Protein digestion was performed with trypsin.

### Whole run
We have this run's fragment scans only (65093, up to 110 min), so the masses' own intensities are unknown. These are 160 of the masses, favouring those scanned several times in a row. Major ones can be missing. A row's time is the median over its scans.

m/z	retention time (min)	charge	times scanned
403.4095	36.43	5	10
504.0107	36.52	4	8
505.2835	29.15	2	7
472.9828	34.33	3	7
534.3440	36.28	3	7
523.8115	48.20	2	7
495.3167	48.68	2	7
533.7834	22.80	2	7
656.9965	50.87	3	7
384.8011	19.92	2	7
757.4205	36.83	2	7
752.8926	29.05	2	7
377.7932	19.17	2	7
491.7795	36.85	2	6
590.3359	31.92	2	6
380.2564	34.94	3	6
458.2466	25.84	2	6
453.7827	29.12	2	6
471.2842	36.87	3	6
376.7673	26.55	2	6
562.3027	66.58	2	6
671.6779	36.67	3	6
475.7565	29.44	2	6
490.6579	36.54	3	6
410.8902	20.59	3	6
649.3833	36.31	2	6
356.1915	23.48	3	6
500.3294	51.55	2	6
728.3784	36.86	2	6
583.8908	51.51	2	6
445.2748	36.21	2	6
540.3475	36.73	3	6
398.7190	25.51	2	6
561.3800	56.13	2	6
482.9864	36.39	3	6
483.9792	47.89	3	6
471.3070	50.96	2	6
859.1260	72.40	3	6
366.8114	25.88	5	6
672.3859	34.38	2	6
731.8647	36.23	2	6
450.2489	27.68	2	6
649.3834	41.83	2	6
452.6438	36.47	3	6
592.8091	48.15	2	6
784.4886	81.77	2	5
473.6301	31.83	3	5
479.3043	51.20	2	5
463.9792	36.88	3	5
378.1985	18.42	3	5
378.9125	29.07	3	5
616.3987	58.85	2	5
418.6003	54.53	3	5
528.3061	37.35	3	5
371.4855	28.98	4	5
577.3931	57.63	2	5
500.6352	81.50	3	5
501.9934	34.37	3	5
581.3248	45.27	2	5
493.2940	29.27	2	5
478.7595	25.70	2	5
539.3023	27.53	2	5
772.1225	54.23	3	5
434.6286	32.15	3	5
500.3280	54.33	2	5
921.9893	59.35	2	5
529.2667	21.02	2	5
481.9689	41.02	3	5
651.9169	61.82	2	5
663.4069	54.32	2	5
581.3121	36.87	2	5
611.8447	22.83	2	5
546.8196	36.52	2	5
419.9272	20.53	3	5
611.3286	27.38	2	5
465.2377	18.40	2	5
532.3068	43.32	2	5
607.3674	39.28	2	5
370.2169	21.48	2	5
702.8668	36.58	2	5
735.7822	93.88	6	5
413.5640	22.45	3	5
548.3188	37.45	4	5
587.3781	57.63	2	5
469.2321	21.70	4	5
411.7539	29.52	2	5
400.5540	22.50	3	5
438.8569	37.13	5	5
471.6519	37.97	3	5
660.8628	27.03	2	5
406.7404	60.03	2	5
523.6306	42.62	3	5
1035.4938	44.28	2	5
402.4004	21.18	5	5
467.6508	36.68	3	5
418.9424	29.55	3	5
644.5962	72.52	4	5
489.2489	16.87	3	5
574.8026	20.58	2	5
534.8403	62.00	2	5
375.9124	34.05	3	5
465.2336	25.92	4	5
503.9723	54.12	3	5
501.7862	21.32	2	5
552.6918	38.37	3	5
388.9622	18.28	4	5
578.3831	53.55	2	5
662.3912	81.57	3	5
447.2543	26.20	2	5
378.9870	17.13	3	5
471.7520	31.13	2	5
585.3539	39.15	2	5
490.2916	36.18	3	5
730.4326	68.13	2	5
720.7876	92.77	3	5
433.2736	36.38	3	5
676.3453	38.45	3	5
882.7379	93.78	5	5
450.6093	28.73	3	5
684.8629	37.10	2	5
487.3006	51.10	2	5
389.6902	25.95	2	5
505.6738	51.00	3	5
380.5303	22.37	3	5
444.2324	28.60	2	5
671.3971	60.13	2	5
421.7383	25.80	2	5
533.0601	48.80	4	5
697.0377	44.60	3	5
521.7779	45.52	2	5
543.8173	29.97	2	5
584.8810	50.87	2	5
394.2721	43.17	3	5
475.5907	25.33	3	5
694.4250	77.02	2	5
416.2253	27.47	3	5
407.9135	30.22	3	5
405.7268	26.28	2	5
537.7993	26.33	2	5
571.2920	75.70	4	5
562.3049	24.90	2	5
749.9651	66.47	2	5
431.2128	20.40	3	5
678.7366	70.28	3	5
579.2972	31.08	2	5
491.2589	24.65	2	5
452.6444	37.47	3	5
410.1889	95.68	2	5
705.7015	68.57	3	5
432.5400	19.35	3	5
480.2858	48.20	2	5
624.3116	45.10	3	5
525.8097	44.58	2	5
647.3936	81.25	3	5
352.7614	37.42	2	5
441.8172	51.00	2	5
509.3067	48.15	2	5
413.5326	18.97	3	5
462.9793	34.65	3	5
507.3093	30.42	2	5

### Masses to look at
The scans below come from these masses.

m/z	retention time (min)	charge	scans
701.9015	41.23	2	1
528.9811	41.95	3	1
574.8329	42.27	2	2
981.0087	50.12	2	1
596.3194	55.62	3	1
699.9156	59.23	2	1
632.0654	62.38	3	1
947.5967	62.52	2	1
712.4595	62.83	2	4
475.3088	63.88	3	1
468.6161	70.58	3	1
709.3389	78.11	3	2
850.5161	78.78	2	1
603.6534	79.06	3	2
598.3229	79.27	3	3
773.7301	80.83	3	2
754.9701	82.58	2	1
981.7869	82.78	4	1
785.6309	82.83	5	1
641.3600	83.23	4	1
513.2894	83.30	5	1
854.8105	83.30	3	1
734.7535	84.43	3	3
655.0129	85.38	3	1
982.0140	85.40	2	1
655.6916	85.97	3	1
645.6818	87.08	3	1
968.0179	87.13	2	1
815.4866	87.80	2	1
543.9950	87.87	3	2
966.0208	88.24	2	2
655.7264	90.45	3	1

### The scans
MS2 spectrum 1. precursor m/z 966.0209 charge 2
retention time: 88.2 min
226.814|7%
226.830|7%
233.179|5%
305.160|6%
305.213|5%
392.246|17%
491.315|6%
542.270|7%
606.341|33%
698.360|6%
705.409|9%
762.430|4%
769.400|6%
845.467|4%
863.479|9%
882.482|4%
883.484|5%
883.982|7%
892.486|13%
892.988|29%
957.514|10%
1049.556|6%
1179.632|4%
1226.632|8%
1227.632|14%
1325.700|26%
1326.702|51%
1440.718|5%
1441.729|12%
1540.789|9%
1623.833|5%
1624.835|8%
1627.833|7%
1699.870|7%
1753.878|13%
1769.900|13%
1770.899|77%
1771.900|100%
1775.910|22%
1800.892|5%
Peak assignments: 606.341 -> b3; 1325.700 -> y12; 392.246 -> b1; 957.514 -> precursor-NH3++; 705.409 -> b4; 863.479 -> b6; 1226.632 -> y11; 542.270 -> y4; 883.982 -> b14++ M+1; 491.315 -> b2; 698.360 -> y6; 305.160 -> y2-NH3; 1049.556 -> b7; 769.400 -> y7; 305.213 -> cleaved tag; 1440.718 -> y13; 883.484 -> b14++; 845.467 -> b6-H2O; 762.430 -> b5; 882.482 -> y8
Leading candidate: [+304.2071]-SVDVGTWIAGVGYRF - firm

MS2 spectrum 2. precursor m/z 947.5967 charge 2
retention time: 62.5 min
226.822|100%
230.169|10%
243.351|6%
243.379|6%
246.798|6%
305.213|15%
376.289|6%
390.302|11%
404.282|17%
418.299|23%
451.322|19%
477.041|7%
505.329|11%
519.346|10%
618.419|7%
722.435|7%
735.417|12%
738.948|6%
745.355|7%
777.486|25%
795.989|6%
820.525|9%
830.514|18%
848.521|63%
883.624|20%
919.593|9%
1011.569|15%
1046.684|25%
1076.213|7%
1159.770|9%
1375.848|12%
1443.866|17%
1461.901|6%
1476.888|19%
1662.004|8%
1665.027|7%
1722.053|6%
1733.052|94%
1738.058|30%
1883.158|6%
Peak assignments: 1046.684 -> y3; 418.299 -> b1; 883.624 -> y2; 1476.888 -> y7; 451.322 -> y1; 1443.866 -> b7; 305.213 -> cleaved tag; 1011.569 -> b6; 735.417 -> b4; 1375.848 -> y6; 390.302 -> a1; 519.346 -> b2; 1159.770 -> y4; 722.435 -> b7++; 738.948 -> y7++
Leading candidate: [+304.2071]-LTSELYK[+304.2071]K[+304.2071] - firm

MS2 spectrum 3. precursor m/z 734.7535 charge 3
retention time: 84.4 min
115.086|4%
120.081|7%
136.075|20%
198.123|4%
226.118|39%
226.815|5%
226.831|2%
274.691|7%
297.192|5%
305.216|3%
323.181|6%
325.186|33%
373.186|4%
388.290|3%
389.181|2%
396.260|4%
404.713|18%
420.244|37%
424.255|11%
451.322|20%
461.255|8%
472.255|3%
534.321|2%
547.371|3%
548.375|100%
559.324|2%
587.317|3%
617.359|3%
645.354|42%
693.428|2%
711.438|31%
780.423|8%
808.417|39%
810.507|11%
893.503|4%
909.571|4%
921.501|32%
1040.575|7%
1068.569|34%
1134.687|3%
Peak assignments: 548.375 -> y2; 645.354 -> b3; 226.118 -> PQ internal; 808.417 -> b4; 420.244 -> b1; 1068.569 -> b6; 325.186 -> PQV internal; 921.501 -> b5; 711.438 -> y3; 451.322 -> y1; 136.075 -> Y immonium; 810.507 -> y4; 424.255 -> PQVV internal; 780.423 -> a4; 274.691 -> y2++; 1040.575 -> a6; 120.081 -> F immonium; 893.503 -> a5; 909.571 -> y5; 198.123 -> PQ-CO internal; 373.186 -> FPQ internal; 1134.687 -> y7; 587.317 -> PQVVY internal; 617.359 -> a3; 472.255 -> FPQV internal; 305.216 -> cleaved tag; 693.428 -> y3-H2O; 389.181 -> PQY internal
Leading candidate: [+304.2071]-DPQYLFPQVVYPK[+304.2071] - firm

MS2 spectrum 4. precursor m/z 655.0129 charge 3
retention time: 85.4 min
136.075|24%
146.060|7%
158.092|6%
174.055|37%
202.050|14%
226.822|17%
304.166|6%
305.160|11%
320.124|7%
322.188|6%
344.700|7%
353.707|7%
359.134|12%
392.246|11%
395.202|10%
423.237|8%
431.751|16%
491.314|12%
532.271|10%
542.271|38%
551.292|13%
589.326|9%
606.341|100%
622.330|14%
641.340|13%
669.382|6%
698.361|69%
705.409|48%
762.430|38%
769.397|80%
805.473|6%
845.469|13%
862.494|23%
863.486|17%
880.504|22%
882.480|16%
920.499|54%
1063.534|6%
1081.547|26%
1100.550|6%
Relative to scan 1, this peptide measures about 31.99 Da heavier. Recurring here: scan 1's b3, b4, b5, b6, y4, y6, y7 and y8. Moved by the same mass: scan 1's b7 to 1081.547.
Peak assignments: 606.341 -> b3; 769.397 -> y7; 698.361 -> y6; 705.409 -> b4; 542.271 -> y4; 762.430 -> b5; 1081.547 -> b7; 136.075 -> Y immonium; 863.486 -> b6; 882.480 -> y8; 845.469 -> b6-H2O; 641.340 -> y5; 491.314 -> b2; 305.160 -> y2-NH3; 392.246 -> b1; 320.124 -> TW[+31.9898] internal; 322.188 -> y2; 1100.550 -> y9; 1063.534 -> b7-H2O
Leading candidate: [+304.2071]-SVDVGTW[+31.9898]IAGVGYRF - good

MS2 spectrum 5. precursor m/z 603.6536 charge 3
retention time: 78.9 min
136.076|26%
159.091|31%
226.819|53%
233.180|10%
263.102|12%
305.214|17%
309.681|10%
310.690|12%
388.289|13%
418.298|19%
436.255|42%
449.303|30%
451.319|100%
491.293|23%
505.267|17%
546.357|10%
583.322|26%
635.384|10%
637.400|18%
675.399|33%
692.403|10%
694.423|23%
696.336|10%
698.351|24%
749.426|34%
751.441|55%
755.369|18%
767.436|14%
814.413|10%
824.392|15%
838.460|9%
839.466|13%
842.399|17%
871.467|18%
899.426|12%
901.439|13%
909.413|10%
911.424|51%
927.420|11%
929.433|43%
Peak assignments: none
Leading candidate: none found

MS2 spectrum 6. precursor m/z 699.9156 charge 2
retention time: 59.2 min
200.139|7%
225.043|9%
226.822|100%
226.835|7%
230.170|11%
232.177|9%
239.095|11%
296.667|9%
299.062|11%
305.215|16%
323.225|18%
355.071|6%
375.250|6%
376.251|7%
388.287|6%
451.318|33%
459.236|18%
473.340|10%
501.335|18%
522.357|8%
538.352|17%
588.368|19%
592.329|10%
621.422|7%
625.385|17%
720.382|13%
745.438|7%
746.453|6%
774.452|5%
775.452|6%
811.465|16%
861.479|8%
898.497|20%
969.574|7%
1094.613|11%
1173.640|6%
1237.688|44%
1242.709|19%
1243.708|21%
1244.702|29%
Peak assignments: 451.318 -> y1; 898.497 -> y5; 588.368 -> b3; 501.335 -> b2; 625.385 -> y3; 538.352 -> y2; 305.215 -> cleaved tag; 811.465 -> y4; 473.340 -> a2; 861.479 -> b5; 746.453 -> a4; 774.452 -> b4
Leading candidate: [+304.2071]-PVSWSSK[+304.2071] - firm

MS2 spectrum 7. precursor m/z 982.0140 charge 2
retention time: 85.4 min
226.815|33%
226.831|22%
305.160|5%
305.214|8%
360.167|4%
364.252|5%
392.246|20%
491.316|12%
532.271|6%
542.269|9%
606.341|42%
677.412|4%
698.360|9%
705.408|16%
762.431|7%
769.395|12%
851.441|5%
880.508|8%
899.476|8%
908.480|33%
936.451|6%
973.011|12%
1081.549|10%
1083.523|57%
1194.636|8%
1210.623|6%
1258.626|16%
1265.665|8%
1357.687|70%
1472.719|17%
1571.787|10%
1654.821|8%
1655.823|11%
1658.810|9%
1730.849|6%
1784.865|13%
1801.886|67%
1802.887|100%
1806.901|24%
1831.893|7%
The same neutral mass as scan 4, in a different charge state and at about the same time. Recurring here: scan 4's b2, b3, b4, b5, b7, y4, y6 and y7.
Peak assignments: 1357.687 -> y12; 1083.523 -> y9-NH3; 606.341 -> b3; 392.246 -> b1; 1472.719 -> y13; 1258.626 -> y11; 705.408 -> b4; 491.316 -> b2; 769.395 -> y7; 973.011 -> precursor-H2O++; 1571.787 -> y14; 1081.549 -> b7; 698.360 -> y6; 542.269 -> y4; 305.214 -> cleaved tag; 1265.665 -> b9; 899.476 -> b14++; 1194.636 -> b8; 762.431 -> b5; 364.252 -> a1; 305.160 -> y2-NH3; 677.412 -> a4
Leading candidate: [+304.2071]-SVDVGTW[+31.9898]IAGVGYRF - good

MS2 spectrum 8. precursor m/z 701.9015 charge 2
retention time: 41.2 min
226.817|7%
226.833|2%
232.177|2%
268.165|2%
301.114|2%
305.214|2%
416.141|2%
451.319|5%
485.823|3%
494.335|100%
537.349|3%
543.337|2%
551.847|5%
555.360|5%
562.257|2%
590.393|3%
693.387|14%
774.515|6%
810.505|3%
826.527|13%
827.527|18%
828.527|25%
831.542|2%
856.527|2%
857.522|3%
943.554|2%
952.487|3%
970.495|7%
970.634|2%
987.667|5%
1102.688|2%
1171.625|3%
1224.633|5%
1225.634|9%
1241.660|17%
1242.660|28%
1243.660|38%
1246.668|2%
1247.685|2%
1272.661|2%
Peak assignments: 494.335 -> y6++; 693.387 -> precursor-NH3++; 774.515 -> y4-NH3; 987.667 -> y6; 551.847 -> y7++; 451.319 -> y1; 485.823 -> y6-NH3++; 590.393 -> y2-NH3; 952.487 -> b9; 537.349 -> PVAIR internal; 1102.688 -> y7; 268.165 -> PVA internal; 416.141 -> b4; 970.634 -> y6-NH3; 301.114 -> b3; 543.337 -> y7-NH3++; 305.214 -> cleaved tag
Leading candidate: NGEDPVAIRK[+304.2071] - tentative

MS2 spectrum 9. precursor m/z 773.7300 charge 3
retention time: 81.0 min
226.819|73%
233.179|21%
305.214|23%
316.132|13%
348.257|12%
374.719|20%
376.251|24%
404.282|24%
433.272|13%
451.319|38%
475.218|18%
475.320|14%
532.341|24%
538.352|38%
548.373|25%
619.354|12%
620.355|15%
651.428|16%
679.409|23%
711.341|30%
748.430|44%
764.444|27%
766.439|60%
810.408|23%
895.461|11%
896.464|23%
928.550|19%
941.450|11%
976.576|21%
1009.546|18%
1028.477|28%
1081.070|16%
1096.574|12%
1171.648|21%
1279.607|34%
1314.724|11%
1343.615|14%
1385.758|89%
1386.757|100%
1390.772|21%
Peak assignments: 766.439 -> b5; 748.430 -> b5-H2O; 1279.607 -> y13-CH4SO; 711.341 -> y7; 1028.477 -> y10; 532.341 -> b3; 404.282 -> b1; 679.409 -> b4; 810.408 -> y8; 305.214 -> cleaved tag; 976.576 -> b7; 1343.615 -> y13; 475.320 -> b2; 316.132 -> PAM[+15.9949] internal; 941.450 -> y9
Leading candidate: [+304.2071]-VAGFSPIPAM[+15.9949]SMVSYASGAR - firm

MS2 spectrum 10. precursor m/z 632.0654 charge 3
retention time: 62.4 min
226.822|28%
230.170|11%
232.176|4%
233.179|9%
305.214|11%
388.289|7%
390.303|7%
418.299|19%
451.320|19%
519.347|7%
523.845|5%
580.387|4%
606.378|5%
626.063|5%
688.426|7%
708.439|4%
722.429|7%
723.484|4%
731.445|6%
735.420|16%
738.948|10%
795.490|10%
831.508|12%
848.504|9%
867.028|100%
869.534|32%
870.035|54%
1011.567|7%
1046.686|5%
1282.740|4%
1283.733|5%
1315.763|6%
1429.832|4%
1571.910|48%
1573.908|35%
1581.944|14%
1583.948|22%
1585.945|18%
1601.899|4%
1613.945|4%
The same neutral mass as scan 2, in a different charge state and at about the same time. Shared peaks include that scan's b1, b2, b4, b6, y1, y3 and y7++.
Peak assignments: 451.320 -> y1; 418.299 -> b1; 735.420 -> b4; 305.214 -> cleaved tag; 738.948 -> y7++; 848.504 -> b5; 1011.567 -> b6; 519.347 -> b2; 390.303 -> a1; 688.426 -> y6++; 1046.686 -> y3; 626.063 -> precursor-H2O+++; 606.378 -> b3; 523.845 -> y3++; 580.387 -> y4++
Leading candidate: [+304.2071]-LTSELYK[+304.2071]K[+304.2071] - firm

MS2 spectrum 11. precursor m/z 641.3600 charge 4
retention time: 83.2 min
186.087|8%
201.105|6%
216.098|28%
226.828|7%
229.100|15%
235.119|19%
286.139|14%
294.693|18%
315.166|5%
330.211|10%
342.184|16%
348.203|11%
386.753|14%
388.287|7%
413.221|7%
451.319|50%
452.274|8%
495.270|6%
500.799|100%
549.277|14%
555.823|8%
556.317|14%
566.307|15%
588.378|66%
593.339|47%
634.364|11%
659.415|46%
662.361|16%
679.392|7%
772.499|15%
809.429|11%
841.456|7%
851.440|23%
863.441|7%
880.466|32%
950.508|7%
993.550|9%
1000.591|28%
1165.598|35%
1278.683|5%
Peak assignments: 500.799 -> y6++; 588.378 -> y2; 451.319 -> y1; 593.339 -> y8++; 659.415 -> y3; 1165.598 -> b11; 880.466 -> b8; 216.098 -> b2; 1000.591 -> y6; 235.119 -> PH internal; 294.693 -> y2++; 342.184 -> PML internal; 662.361 -> b6; 772.499 -> y4; 229.100 -> PM internal; 566.307 -> PHIFA internal; 286.139 -> IGD internal; 556.317 -> y7-NH3++; 549.277 -> b5; 386.753 -> y4++; 634.364 -> y15+++; 809.429 -> b7; 348.203 -> PHI internal; 330.211 -> y3++; 993.550 -> b9; 186.087 -> GQ internal; 452.274 -> y5++; 679.392 -> PHIFAI internal; 863.441 -> b8-NH3; 413.221 -> PMLA internal; 495.270 -> PHIF internal; 201.105 -> PM-CO internal; 315.166 -> b3; 1278.683 -> b12
Leading candidate: TNVPHIFAIGDIVGQPMLAHK[+304.2071] - firm

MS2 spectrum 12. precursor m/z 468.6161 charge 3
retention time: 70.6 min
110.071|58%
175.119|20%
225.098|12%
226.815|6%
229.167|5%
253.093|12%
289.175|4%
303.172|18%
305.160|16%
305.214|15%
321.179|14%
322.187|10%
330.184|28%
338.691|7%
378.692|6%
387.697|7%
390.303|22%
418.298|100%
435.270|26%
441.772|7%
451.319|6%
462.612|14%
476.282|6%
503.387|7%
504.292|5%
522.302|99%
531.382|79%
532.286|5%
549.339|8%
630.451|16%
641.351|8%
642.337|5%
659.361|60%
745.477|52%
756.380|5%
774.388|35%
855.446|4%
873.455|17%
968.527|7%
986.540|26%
Peak assignments: 418.298 -> b1; 522.302 -> y4; 531.382 -> b2; 659.361 -> y5; 110.071 -> H immonium; 745.477 -> b4; 774.388 -> y6; 330.184 -> y5++; 986.540 -> y8; 435.270 -> y3; 390.303 -> a1; 175.119 -> y1; 873.455 -> y7; 630.451 -> b3; 305.160 -> y2-NH3; 305.214 -> cleaved tag; 462.612 -> precursor-H2O+++; 321.179 -> y5-H2O++; 225.098 -> HS internal; 253.093 -> DH internal; 322.187 -> y2; 641.351 -> y5-H2O; 387.697 -> y6++; 441.772 -> b5++; 503.387 -> a2; 968.527 -> y8-H2O; 378.692 -> y6-H2O++; 476.282 -> b6-H2O++; 756.380 -> y6-H2O; 504.292 -> y4-H2O; 642.337 -> y5-NH3; 855.446 -> y7-H2O
Leading candidate: [+304.2071]-ILVDHSIFR - firm

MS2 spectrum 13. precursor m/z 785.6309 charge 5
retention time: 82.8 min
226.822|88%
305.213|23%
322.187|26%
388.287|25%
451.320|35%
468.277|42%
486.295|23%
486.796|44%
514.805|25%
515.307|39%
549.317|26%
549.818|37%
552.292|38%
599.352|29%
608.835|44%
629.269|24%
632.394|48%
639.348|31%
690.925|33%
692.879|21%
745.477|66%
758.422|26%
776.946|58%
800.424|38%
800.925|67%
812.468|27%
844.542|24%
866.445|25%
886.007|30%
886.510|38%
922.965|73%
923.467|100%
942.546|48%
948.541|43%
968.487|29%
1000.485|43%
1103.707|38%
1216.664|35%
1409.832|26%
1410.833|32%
Peak assignments: 923.467 -> b14++ M+1; 922.965 -> b14++; 800.925 -> b12++ M+1; 776.946 -> y9++; 942.546 -> y12++; 608.835 -> b8++; 948.541 -> y6; 552.292 -> b7++; 886.510 -> y11++ M+1; 800.424 -> b12++; 1216.664 -> b8; 451.320 -> y1; 690.925 -> y7++; 886.007 -> y11++; 812.468 -> y10++; 629.269 -> PATNMN internal; 305.213 -> cleaved tag; 692.879 -> b10++
Leading candidate: [+304.2071]-TLADNFHIPATNMNPVIFAGDK[+304.2071]PGQNTK[+304.2071] - good

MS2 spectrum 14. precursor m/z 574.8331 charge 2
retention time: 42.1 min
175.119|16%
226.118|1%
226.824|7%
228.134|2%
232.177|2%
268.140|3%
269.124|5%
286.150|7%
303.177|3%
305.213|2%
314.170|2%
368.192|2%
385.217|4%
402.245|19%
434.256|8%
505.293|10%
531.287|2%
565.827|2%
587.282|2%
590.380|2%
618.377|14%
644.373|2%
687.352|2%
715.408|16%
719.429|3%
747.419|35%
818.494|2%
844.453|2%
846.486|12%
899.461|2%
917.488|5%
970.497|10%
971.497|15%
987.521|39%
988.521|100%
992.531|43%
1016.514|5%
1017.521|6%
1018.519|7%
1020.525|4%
Peak assignments: 747.419 -> b4; 402.245 -> y3; 715.408 -> y6; 175.119 -> y1; 618.377 -> b3; 846.486 -> b5; 505.293 -> b2; 434.256 -> b1; 286.150 -> y2-NH3; 385.217 -> y3-NH3; 303.177 -> y2; 719.429 -> a4; 531.287 -> y4; 314.170 -> ALE internal; 644.373 -> y5; 818.494 -> a5; 590.380 -> a3; 305.213 -> cleaved tag; 565.827 -> precursor-H2O++
Leading candidate: [+304.2071]-EALEVQR - firm

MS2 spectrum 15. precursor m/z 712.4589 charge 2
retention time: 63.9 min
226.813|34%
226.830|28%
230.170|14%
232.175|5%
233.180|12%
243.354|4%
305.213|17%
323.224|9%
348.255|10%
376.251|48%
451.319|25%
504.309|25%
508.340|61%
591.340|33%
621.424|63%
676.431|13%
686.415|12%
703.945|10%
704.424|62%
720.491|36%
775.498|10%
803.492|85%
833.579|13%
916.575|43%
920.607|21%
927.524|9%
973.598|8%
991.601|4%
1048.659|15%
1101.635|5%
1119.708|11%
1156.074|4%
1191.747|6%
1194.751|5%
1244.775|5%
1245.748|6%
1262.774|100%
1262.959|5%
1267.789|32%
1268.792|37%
Peak assignments: 803.492 -> b5; 621.424 -> y3; 704.424 -> b4; 508.340 -> y2; 376.251 -> b1; 916.575 -> b6; 720.491 -> y4; 591.340 -> b3; 451.319 -> y1; 504.309 -> b2; 920.607 -> y6; 305.213 -> cleaved tag; 1048.659 -> y7; 833.579 -> y5; 676.431 -> a4; 686.415 -> b4-H2O; 775.498 -> a5; 703.945 -> precursor-NH3++; 348.255 -> a1; 973.598 -> b7
Leading candidate: [+304.2071]-AQSLVLGK[+304.2071] - firm

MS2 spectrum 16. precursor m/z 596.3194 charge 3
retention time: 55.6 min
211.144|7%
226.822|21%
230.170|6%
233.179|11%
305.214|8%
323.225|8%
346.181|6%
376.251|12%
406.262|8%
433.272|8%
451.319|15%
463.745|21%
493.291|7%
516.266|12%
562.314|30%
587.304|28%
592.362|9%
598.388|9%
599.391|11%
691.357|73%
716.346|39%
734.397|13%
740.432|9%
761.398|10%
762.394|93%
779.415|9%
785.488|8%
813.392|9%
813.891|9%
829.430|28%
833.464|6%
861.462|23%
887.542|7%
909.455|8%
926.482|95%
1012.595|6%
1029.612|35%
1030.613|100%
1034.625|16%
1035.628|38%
Peak assignments: 926.482 -> y8; 762.394 -> b5; 691.357 -> b4; 716.346 -> y6; 562.314 -> b3; 587.304 -> y5; 829.430 -> y7; 861.462 -> b6; 463.745 -> y8++; 734.397 -> a5; 516.266 -> y4; 376.251 -> b1; 305.214 -> cleaved tag; 909.455 -> y8-NH3; 433.272 -> b2; 211.144 -> PL internal; 833.464 -> a6
Leading candidate: [+304.2071]-AGEEAVPLEAGHRF - firm

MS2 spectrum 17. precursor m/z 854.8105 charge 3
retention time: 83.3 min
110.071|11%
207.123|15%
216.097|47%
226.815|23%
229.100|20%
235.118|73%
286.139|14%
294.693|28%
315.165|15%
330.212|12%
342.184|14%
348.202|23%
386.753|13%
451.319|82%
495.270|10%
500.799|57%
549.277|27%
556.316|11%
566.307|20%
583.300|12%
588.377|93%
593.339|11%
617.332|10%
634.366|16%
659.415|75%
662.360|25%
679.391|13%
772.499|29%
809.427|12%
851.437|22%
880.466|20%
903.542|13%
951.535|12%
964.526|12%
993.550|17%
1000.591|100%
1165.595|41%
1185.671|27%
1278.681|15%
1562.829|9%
The same neutral mass as scan 11, in a different charge state and at about the same time. The peaks in common include scan 11's y2++, y3, y3++, y4, y4++, y6, y6++ and y8++.
Peak assignments: 1000.591 -> y6; 588.377 -> y2; 451.319 -> y1; 659.415 -> y3; 235.118 -> PH internal; 500.799 -> y6++; 216.097 -> b2; 1165.595 -> b11; 772.499 -> y4; 294.693 -> y2++; 549.277 -> b5; 1185.671 -> y8; 662.360 -> b6; 348.202 -> PHI internal; 229.100 -> PM internal; 880.466 -> b8; 566.307 -> PHIFA internal; 993.550 -> b9; 634.366 -> y9-NH3++; 1278.681 -> b12; 315.165 -> b3; 207.123 -> PH-CO internal; 286.139 -> IGD internal; 342.184 -> PML internal; 386.753 -> y4++; 679.391 -> PHIFAI internal; 903.542 -> y5; 809.427 -> b7; 330.212 -> y3++; 583.300 -> b11++; 110.071 -> H immonium; 556.316 -> y7-NH3++; 593.339 -> y8++; 495.270 -> PHIF internal; 1562.829 -> b15
Leading candidate: TNVPHIFAIGDIVGQPMLAHK[+304.2071] - firm

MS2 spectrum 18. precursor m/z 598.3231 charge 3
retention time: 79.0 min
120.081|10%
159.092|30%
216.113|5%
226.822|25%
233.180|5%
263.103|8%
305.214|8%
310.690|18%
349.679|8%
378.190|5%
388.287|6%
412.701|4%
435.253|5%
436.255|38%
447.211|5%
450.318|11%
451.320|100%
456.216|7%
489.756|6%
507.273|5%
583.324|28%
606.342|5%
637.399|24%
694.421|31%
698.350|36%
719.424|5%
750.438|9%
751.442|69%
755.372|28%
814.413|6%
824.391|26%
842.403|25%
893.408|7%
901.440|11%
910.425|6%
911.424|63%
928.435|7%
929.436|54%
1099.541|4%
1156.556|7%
Peak assignments: 451.320 -> y1; 751.442 -> y4; 911.424 -> b6-H2O; 929.436 -> b6; 436.255 -> b1; 698.350 -> b3; 694.421 -> y3; 159.092 -> W immonium; 755.372 -> b4; 583.324 -> b2; 824.391 -> b5-H2O; 842.403 -> b5; 637.399 -> y2; 310.690 -> y2-NH3++; 901.440 -> a6; 120.081 -> F immonium; 263.103 -> FD internal; 305.214 -> cleaved tag; 1156.556 -> b9; 814.413 -> a5; 1099.541 -> b8
Leading candidate: [+304.2071]-MFDGSSIGGWK[+304.2071] - firm

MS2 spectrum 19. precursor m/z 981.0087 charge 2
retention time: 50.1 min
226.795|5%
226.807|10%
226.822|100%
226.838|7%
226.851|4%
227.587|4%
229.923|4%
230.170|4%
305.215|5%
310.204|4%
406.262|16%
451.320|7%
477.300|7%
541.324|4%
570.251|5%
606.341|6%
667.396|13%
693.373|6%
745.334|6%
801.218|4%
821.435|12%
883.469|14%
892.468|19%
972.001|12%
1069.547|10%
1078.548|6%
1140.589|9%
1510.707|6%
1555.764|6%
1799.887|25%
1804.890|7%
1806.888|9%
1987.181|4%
Peak assignments: 892.468 -> b6; 406.262 -> b1; 883.469 -> y5; 667.396 -> y3; 821.435 -> b5; 972.001 -> precursor-H2O++; 1069.547 -> y6; 1140.589 -> y7; 477.300 -> b2; 451.320 -> y1; 606.341 -> b3; 1510.707 -> b11; 1555.764 -> y11; 693.373 -> b4; 1078.548 -> b7; 305.215 -> cleaved tag
Leading candidate: [+304.2071]-TAESQAWSESEK[+304.2071] - firm

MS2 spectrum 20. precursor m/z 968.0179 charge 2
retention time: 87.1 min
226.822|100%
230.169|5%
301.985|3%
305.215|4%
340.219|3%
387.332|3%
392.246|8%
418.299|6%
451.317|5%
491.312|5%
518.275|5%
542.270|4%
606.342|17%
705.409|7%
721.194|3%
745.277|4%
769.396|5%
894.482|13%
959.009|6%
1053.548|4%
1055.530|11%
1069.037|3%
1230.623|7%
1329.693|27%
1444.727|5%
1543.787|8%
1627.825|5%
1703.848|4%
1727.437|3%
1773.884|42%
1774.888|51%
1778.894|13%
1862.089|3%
Against scan 1, the neutral mass is about 3.99 Da heavier. The peaks in common include that scan's b1, b2, b3, b4, y4 and y7. Shifted by that mass: scan 1's b7 to 1053.548, y11 to 1230.623, y12 to 1329.693, y13 to 1444.727.
Peak assignments: 1329.693 -> y12; 606.342 -> b3; 1055.530 -> y9-NH3; 1543.787 -> y14; 392.246 -> b1; 705.409 -> b4; 1230.623 -> y11; 959.009 -> precursor-H2O++; 1444.727 -> y13; 491.312 -> b2; 769.396 -> y7; 1053.548 -> b7; 305.215 -> cleaved tag; 542.270 -> y4
Leading candidate: [+304.2071]-SVDVGTW[+3.9949]IAGVGYRF - good

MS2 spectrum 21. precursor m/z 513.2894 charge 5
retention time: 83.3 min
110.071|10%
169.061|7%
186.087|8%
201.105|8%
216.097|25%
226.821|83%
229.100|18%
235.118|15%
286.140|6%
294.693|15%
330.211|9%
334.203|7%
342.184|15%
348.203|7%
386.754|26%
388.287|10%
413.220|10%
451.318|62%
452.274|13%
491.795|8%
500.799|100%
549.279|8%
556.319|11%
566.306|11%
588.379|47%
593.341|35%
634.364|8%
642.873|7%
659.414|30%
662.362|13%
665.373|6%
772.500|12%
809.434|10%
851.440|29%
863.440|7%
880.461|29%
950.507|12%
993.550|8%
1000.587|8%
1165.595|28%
Same neutral mass as scan 11, in a different charge state and at about the same time. Recurring here: that scan's y3++, y4, y4++, y5++, y6, y6++, y8++ and y15+++.
Peak assignments: 500.799 -> y6++; 451.318 -> y1; 588.379 -> y2; 593.341 -> y8++; 659.414 -> y3; 880.461 -> b8; 1165.595 -> b11; 386.754 -> y4++; 216.097 -> b2; 229.100 -> PM internal; 342.184 -> PML internal; 294.693 -> y2++; 235.118 -> PH internal; 662.362 -> b6; 452.274 -> y5++; 772.500 -> y4; 556.319 -> y7-NH3++; 566.306 -> PHIFA internal; 110.071 -> H immonium; 809.434 -> b7; 413.220 -> PMLA internal; 330.211 -> y3++; 1000.587 -> y6; 186.087 -> GQ internal; 549.279 -> b5; 993.550 -> b9; 201.105 -> PM-CO internal; 634.364 -> y15+++; 863.440 -> b8-NH3; 334.203 -> y6+++; 642.873 -> y9++; 348.203 -> PHI internal; 286.140 -> IGD internal
Leading candidate: TNVPHIFAIGDIVGQPMLAHK[+304.2071] - firm

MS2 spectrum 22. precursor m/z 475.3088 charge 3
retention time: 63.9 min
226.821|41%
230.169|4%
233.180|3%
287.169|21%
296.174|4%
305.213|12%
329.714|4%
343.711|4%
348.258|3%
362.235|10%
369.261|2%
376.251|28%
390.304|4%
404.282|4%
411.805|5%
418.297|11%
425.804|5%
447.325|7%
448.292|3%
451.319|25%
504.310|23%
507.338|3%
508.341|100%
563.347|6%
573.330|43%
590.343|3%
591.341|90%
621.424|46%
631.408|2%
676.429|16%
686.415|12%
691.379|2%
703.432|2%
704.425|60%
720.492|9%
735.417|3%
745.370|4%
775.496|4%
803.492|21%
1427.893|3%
Same neutral mass as scan 15, in a different charge state and at about the same time. Shared peaks include that scan's b2, b3, b4, b5, y1, y2, y3 and y4.
Peak assignments: 508.341 -> y2; 591.341 -> b3; 704.425 -> b4; 621.424 -> y3; 573.330 -> b3-H2O; 376.251 -> b1; 451.319 -> y1; 504.310 -> b2; 803.492 -> b5; 676.429 -> a4; 305.213 -> cleaved tag; 686.415 -> b4-H2O; 720.492 -> y4; 563.347 -> a3; 775.496 -> a5; 348.258 -> a1
Leading candidate: [+304.2071]-AQSLVLGK[+304.2071] - firm

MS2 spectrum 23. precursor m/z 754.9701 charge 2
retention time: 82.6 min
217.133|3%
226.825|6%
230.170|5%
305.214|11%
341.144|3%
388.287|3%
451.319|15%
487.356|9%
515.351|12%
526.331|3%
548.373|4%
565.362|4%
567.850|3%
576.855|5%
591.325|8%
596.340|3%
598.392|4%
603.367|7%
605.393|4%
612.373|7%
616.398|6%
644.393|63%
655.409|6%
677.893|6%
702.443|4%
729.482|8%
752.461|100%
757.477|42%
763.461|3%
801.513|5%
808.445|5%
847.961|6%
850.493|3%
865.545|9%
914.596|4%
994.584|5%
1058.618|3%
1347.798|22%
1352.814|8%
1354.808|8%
Peak assignments: 752.461 -> y4; 644.393 -> b3; 757.477 -> b4; 451.319 -> y1; 515.351 -> b2; 305.214 -> cleaved tag; 865.545 -> y5; 487.356 -> a2; 729.482 -> a4; 616.398 -> a3; 655.409 -> y3; 994.584 -> y6; 598.392 -> y2; 1058.618 -> b7
Leading candidate: [+304.2071]-PIEIPGFK[+304.2071] - firm

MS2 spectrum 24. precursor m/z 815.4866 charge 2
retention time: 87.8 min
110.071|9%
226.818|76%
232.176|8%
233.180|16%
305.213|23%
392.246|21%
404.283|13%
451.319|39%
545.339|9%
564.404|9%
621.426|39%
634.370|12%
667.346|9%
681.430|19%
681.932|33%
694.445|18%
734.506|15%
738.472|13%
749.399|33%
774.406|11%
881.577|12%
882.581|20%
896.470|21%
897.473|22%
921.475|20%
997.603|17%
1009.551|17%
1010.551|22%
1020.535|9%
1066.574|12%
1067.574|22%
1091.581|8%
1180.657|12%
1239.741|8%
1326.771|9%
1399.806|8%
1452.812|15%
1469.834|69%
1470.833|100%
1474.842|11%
Peak assignments: 621.426 -> y3; 451.319 -> y1; 749.399 -> b4; 305.213 -> cleaved tag; 897.473 -> b5 M+1; 1010.551 -> b6 M+1; 392.246 -> b1; 896.470 -> b5; 1009.551 -> b6; 734.506 -> y4; 1066.574 -> b7; 881.577 -> y5; 634.370 -> b3; 564.404 -> y2
Leading candidate: [+304.2071]-SLEDFLGLK[+304.2071] - firm

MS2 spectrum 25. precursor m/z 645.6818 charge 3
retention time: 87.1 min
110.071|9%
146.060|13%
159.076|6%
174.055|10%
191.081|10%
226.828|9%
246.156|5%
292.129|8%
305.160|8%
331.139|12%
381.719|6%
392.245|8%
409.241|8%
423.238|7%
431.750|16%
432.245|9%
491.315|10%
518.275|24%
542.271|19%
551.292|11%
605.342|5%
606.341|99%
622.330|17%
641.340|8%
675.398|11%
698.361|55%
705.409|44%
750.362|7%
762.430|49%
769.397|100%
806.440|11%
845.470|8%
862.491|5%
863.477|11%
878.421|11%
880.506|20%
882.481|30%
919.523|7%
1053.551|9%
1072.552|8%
The same neutral mass as scan 20, in a different charge state and at about the same time. Recurring here: that scan's b1, b2, b3, b4, b7, y4 and y7.
Peak assignments: 769.397 -> y7; 606.341 -> b3; 698.361 -> y6; 762.430 -> b5; 705.409 -> b4; 882.481 -> y8; 542.271 -> y4; 863.477 -> b6; 491.315 -> b2; 1053.551 -> b7; 305.160 -> y2-NH3; 1072.552 -> y9; 292.129 -> TW[+3.9949] internal; 392.245 -> b1; 641.340 -> y5; 845.470 -> b6-H2O; 159.076 -> GT internal
Leading candidate: [+304.2071]-SVDVGTW[+3.9949]IAGVGYRF - good

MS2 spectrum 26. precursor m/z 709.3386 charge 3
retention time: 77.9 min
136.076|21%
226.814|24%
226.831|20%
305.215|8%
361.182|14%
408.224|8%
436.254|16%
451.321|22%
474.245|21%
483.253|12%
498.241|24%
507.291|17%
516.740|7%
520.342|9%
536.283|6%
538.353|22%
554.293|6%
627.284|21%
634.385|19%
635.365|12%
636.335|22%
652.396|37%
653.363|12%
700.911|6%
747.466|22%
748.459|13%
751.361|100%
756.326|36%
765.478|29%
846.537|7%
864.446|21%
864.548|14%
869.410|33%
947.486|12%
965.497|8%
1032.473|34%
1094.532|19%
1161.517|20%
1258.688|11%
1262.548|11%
Peak assignments: 751.361 -> b4; 756.326 -> y6; 1032.473 -> y8; 869.410 -> y7; 498.241 -> y4; 636.335 -> b3; 627.284 -> y5; 864.446 -> b5; 136.076 -> Y immonium; 1161.517 -> y9; 1094.532 -> b7; 507.291 -> b2; 436.254 -> b1; 361.182 -> y3; 947.486 -> b6-H2O; 305.215 -> cleaved tag; 965.497 -> b6; 516.740 -> y8++
Leading candidate: [+304.2071]-MAEDLTEYLEEHGER - firm

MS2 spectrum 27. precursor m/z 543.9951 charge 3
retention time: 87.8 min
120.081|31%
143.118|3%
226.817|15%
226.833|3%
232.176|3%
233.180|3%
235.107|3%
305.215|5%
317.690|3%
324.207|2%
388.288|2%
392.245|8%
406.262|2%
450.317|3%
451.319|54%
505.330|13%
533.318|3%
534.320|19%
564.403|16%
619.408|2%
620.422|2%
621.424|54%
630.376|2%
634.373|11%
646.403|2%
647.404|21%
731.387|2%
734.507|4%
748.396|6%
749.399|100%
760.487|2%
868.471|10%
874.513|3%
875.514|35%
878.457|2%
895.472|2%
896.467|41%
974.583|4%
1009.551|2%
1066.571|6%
Same neutral mass as scan 24, at another charge and at about the same time. Recurring here: scan 24's b4, b5, b6, b7, y1, y2, y3 and y4.
Peak assignments: 749.399 -> b4; 621.424 -> y3; 451.319 -> y1; 896.467 -> b5; 120.081 -> F immonium; 564.403 -> y2; 505.330 -> b2; 634.373 -> b3; 868.471 -> a5; 392.245 -> b1; 1066.571 -> b7; 305.215 -> cleaved tag; 734.507 -> y4; 1009.551 -> b6; 878.457 -> b5-H2O; 731.387 -> b4-H2O
Leading candidate: [+304.2071]-SLEDFLGLK[+304.2071] - firm

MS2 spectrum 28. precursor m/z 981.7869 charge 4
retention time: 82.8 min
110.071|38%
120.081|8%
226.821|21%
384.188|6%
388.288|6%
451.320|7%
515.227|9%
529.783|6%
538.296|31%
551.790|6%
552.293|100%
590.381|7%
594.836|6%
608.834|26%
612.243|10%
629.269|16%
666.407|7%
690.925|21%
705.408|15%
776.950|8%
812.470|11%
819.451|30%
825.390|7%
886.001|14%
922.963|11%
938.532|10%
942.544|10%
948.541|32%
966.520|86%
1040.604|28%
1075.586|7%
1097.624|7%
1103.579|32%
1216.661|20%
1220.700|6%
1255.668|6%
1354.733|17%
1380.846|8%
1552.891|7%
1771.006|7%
Same neutral mass as scan 13, in a different charge state and at about the same time. Recurring here: scan 13's b14++, y1, y6, y7++, y9++, y10++, y11++ and y12++.
Peak assignments: 552.293 -> b7++; 966.520 -> b6; 110.071 -> H immonium; 948.541 -> y6; 1103.579 -> b7; 819.451 -> b5; 1040.604 -> y14++; 608.834 -> b8++; 690.925 -> y7++; 1216.661 -> b8; 1354.733 -> y20++; 629.269 -> PATNMN internal; 705.408 -> b4; 886.001 -> y11++; 812.470 -> y10++; 922.963 -> b14++; 942.544 -> y12++; 515.227 -> PATNM internal; 1380.846 -> y7; 120.081 -> F immonium; 776.950 -> y9++; 1771.006 -> y11; 1552.891 -> y9; 451.320 -> y1; 1075.586 -> a7; 590.381 -> b3; 666.407 -> y3; 1097.624 -> y15++; 384.188 -> PATN internal
Leading candidate: [+304.2071]-TLADNFHIPATNMNPVIFAGDK[+304.2071]PGQNTK[+304.2071] - firm

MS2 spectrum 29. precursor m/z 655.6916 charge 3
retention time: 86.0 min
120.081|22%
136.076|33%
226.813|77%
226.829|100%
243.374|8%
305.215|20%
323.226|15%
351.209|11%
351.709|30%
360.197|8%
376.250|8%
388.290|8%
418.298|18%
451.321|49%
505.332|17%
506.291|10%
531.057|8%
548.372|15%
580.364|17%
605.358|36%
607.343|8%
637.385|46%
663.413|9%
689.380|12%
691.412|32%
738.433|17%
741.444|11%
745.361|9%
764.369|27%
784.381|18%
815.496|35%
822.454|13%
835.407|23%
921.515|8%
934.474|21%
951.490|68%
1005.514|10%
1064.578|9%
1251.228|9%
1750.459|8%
Peak assignments: 951.490 -> b5; 451.321 -> y1; 637.385 -> y3; 136.076 -> Y immonium; 691.412 -> b3; 305.215 -> cleaved tag; 418.298 -> b1; 580.364 -> y2; 738.433 -> y4; 505.332 -> b2; 822.454 -> b4; 663.413 -> a3; 1064.578 -> b6
Leading candidate: [+304.2071]-ISWMEIYTGEK[+304.2071] - firm

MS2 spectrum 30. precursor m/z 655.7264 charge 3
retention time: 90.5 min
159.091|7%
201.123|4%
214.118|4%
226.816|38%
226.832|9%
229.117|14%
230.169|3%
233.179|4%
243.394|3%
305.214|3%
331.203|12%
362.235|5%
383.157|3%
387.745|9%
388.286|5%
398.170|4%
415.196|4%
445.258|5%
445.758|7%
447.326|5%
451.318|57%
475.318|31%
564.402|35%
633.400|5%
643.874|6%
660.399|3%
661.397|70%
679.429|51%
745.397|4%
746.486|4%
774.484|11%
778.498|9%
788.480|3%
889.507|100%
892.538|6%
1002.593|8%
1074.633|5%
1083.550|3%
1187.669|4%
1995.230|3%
Peak assignments: 889.507 -> b5; 661.397 -> b3; 451.318 -> y1; 679.429 -> y3; 564.402 -> y2; 475.318 -> b2; 229.117 -> ID internal; 774.484 -> b4; 778.498 -> y4; 1002.593 -> b6; 159.091 -> W immonium; 892.538 -> y5; 362.235 -> b1; 633.400 -> a3; 447.326 -> a2; 415.196 -> WID internal; 201.123 -> ID-CO internal; 1187.669 -> b8; 214.118 -> NV internal; 746.486 -> a4; 305.214 -> cleaved tag
Leading candidate: [+304.2071]-GLWIDLANVDIK[+304.2071] - firm

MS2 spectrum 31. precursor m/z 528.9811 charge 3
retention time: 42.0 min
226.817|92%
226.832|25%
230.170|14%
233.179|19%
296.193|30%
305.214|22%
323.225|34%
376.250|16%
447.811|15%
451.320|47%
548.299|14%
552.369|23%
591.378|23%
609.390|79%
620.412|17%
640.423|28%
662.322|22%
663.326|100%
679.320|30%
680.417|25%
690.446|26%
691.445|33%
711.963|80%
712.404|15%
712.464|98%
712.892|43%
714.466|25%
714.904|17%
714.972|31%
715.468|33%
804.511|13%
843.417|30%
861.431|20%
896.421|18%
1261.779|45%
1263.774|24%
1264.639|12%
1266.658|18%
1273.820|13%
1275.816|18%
Peak assignments: none
Leading candidate: none found

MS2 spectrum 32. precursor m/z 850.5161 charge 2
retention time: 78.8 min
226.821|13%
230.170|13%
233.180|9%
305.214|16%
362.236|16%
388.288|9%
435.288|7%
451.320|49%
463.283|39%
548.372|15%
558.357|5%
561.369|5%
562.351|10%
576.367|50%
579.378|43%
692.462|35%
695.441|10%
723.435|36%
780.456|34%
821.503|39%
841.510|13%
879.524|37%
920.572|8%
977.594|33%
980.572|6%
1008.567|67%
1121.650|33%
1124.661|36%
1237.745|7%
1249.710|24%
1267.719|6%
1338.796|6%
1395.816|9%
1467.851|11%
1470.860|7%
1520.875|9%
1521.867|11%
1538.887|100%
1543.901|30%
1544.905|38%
Peak assignments: 1008.567 -> b7; 576.367 -> b3; 451.320 -> y1; 579.378 -> y2; 821.503 -> y4; 463.283 -> b2; 879.524 -> b6; 723.435 -> b4; 1124.661 -> y7; 692.462 -> y3; 780.456 -> b5; 1121.650 -> b8; 977.594 -> y6; 1249.710 -> b9; 305.214 -> cleaved tag; 362.236 -> b1; 548.372 -> a3; 841.510 -> precursor-H2O++; 562.351 -> y2-NH3; 695.441 -> a4; 920.572 -> y5; 435.288 -> a2; 1237.745 -> y8; 1338.796 -> y9; 980.572 -> a7; 561.369 -> y2-H2O; 558.357 -> b3-H2O
Leading candidate: [+304.2071]-GTIFGVEIQK[+304.2071] - firm

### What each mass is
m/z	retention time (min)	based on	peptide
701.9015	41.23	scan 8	NGEDPVAIRK[+304.2071] (only a guess)
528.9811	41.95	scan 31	unlabelled
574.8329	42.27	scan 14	[+304.2071]-EALEVQR
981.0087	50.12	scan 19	[+304.2071]-TAESQAWSESEK[+304.2071]
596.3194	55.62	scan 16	[+304.2071]-AGEEAVPLEAGHRF
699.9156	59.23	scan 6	[+304.2071]-PVSWSSK[+304.2071]
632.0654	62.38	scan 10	[+304.2071]-LTSELYK[+304.2071]K[+304.2071]
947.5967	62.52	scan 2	[+304.2071]-LTSELYK[+304.2071]K[+304.2071]
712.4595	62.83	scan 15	[+304.2071]-AQSLVLGK[+304.2071]
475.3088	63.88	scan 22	[+304.2071]-AQSLVLGK[+304.2071]
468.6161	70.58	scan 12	[+304.2071]-ILVDHSIFR
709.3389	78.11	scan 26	[+304.2071]-MAEDLTEYLEEHGER
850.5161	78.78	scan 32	[+304.2071]-GTIFGVEIQK[+304.2071]
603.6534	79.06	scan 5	unlabelled
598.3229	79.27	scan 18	[+304.2071]-MFDGSSIGGWK[+304.2071]
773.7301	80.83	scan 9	[+304.2071]-VAGFSPIPAM[+15.9949]SMVSYASGAR
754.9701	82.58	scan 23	[+304.2071]-PIEIPGFK[+304.2071]
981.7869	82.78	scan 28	[+304.2071]-TLADNFHIPATNMNPVIFAGDK[+304.2071]PGQNTK[+304.2071]
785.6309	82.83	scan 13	[+304.2071]-TLADNFHIPATNMNPVIFAGDK[+304.2071]PGQNTK[+304.2071]
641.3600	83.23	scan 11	TNVPHIFAIGDIVGQPMLAHK[+304.2071]
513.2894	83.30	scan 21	TNVPHIFAIGDIVGQPMLAHK[+304.2071]
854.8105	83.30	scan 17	TNVPHIFAIGDIVGQPMLAHK[+304.2071]
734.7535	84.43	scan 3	[+304.2071]-DPQYLFPQVVYPK[+304.2071]
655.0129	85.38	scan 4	[+304.2071]-SVDVGTW[+31.9898]IAGVGYRF
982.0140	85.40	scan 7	[+304.2071]-SVDVGTW[+31.9898]IAGVGYRF
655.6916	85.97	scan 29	[+304.2071]-ISWMEIYTGEK[+304.2071]
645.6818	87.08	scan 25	[+304.2071]-SVDVGTW[+3.9949]IAGVGYRF
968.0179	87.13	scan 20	[+304.2071]-SVDVGTW[+3.9949]IAGVGYRF
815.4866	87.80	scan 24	[+304.2071]-SLEDFLGLK[+304.2071]
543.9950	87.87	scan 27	[+304.2071]-SLEDFLGLK[+304.2071]
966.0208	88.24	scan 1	[+304.2071]-SVDVGTWIAGVGYRF
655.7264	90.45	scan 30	[+304.2071]-GLWIDLANVDIK[+304.2071]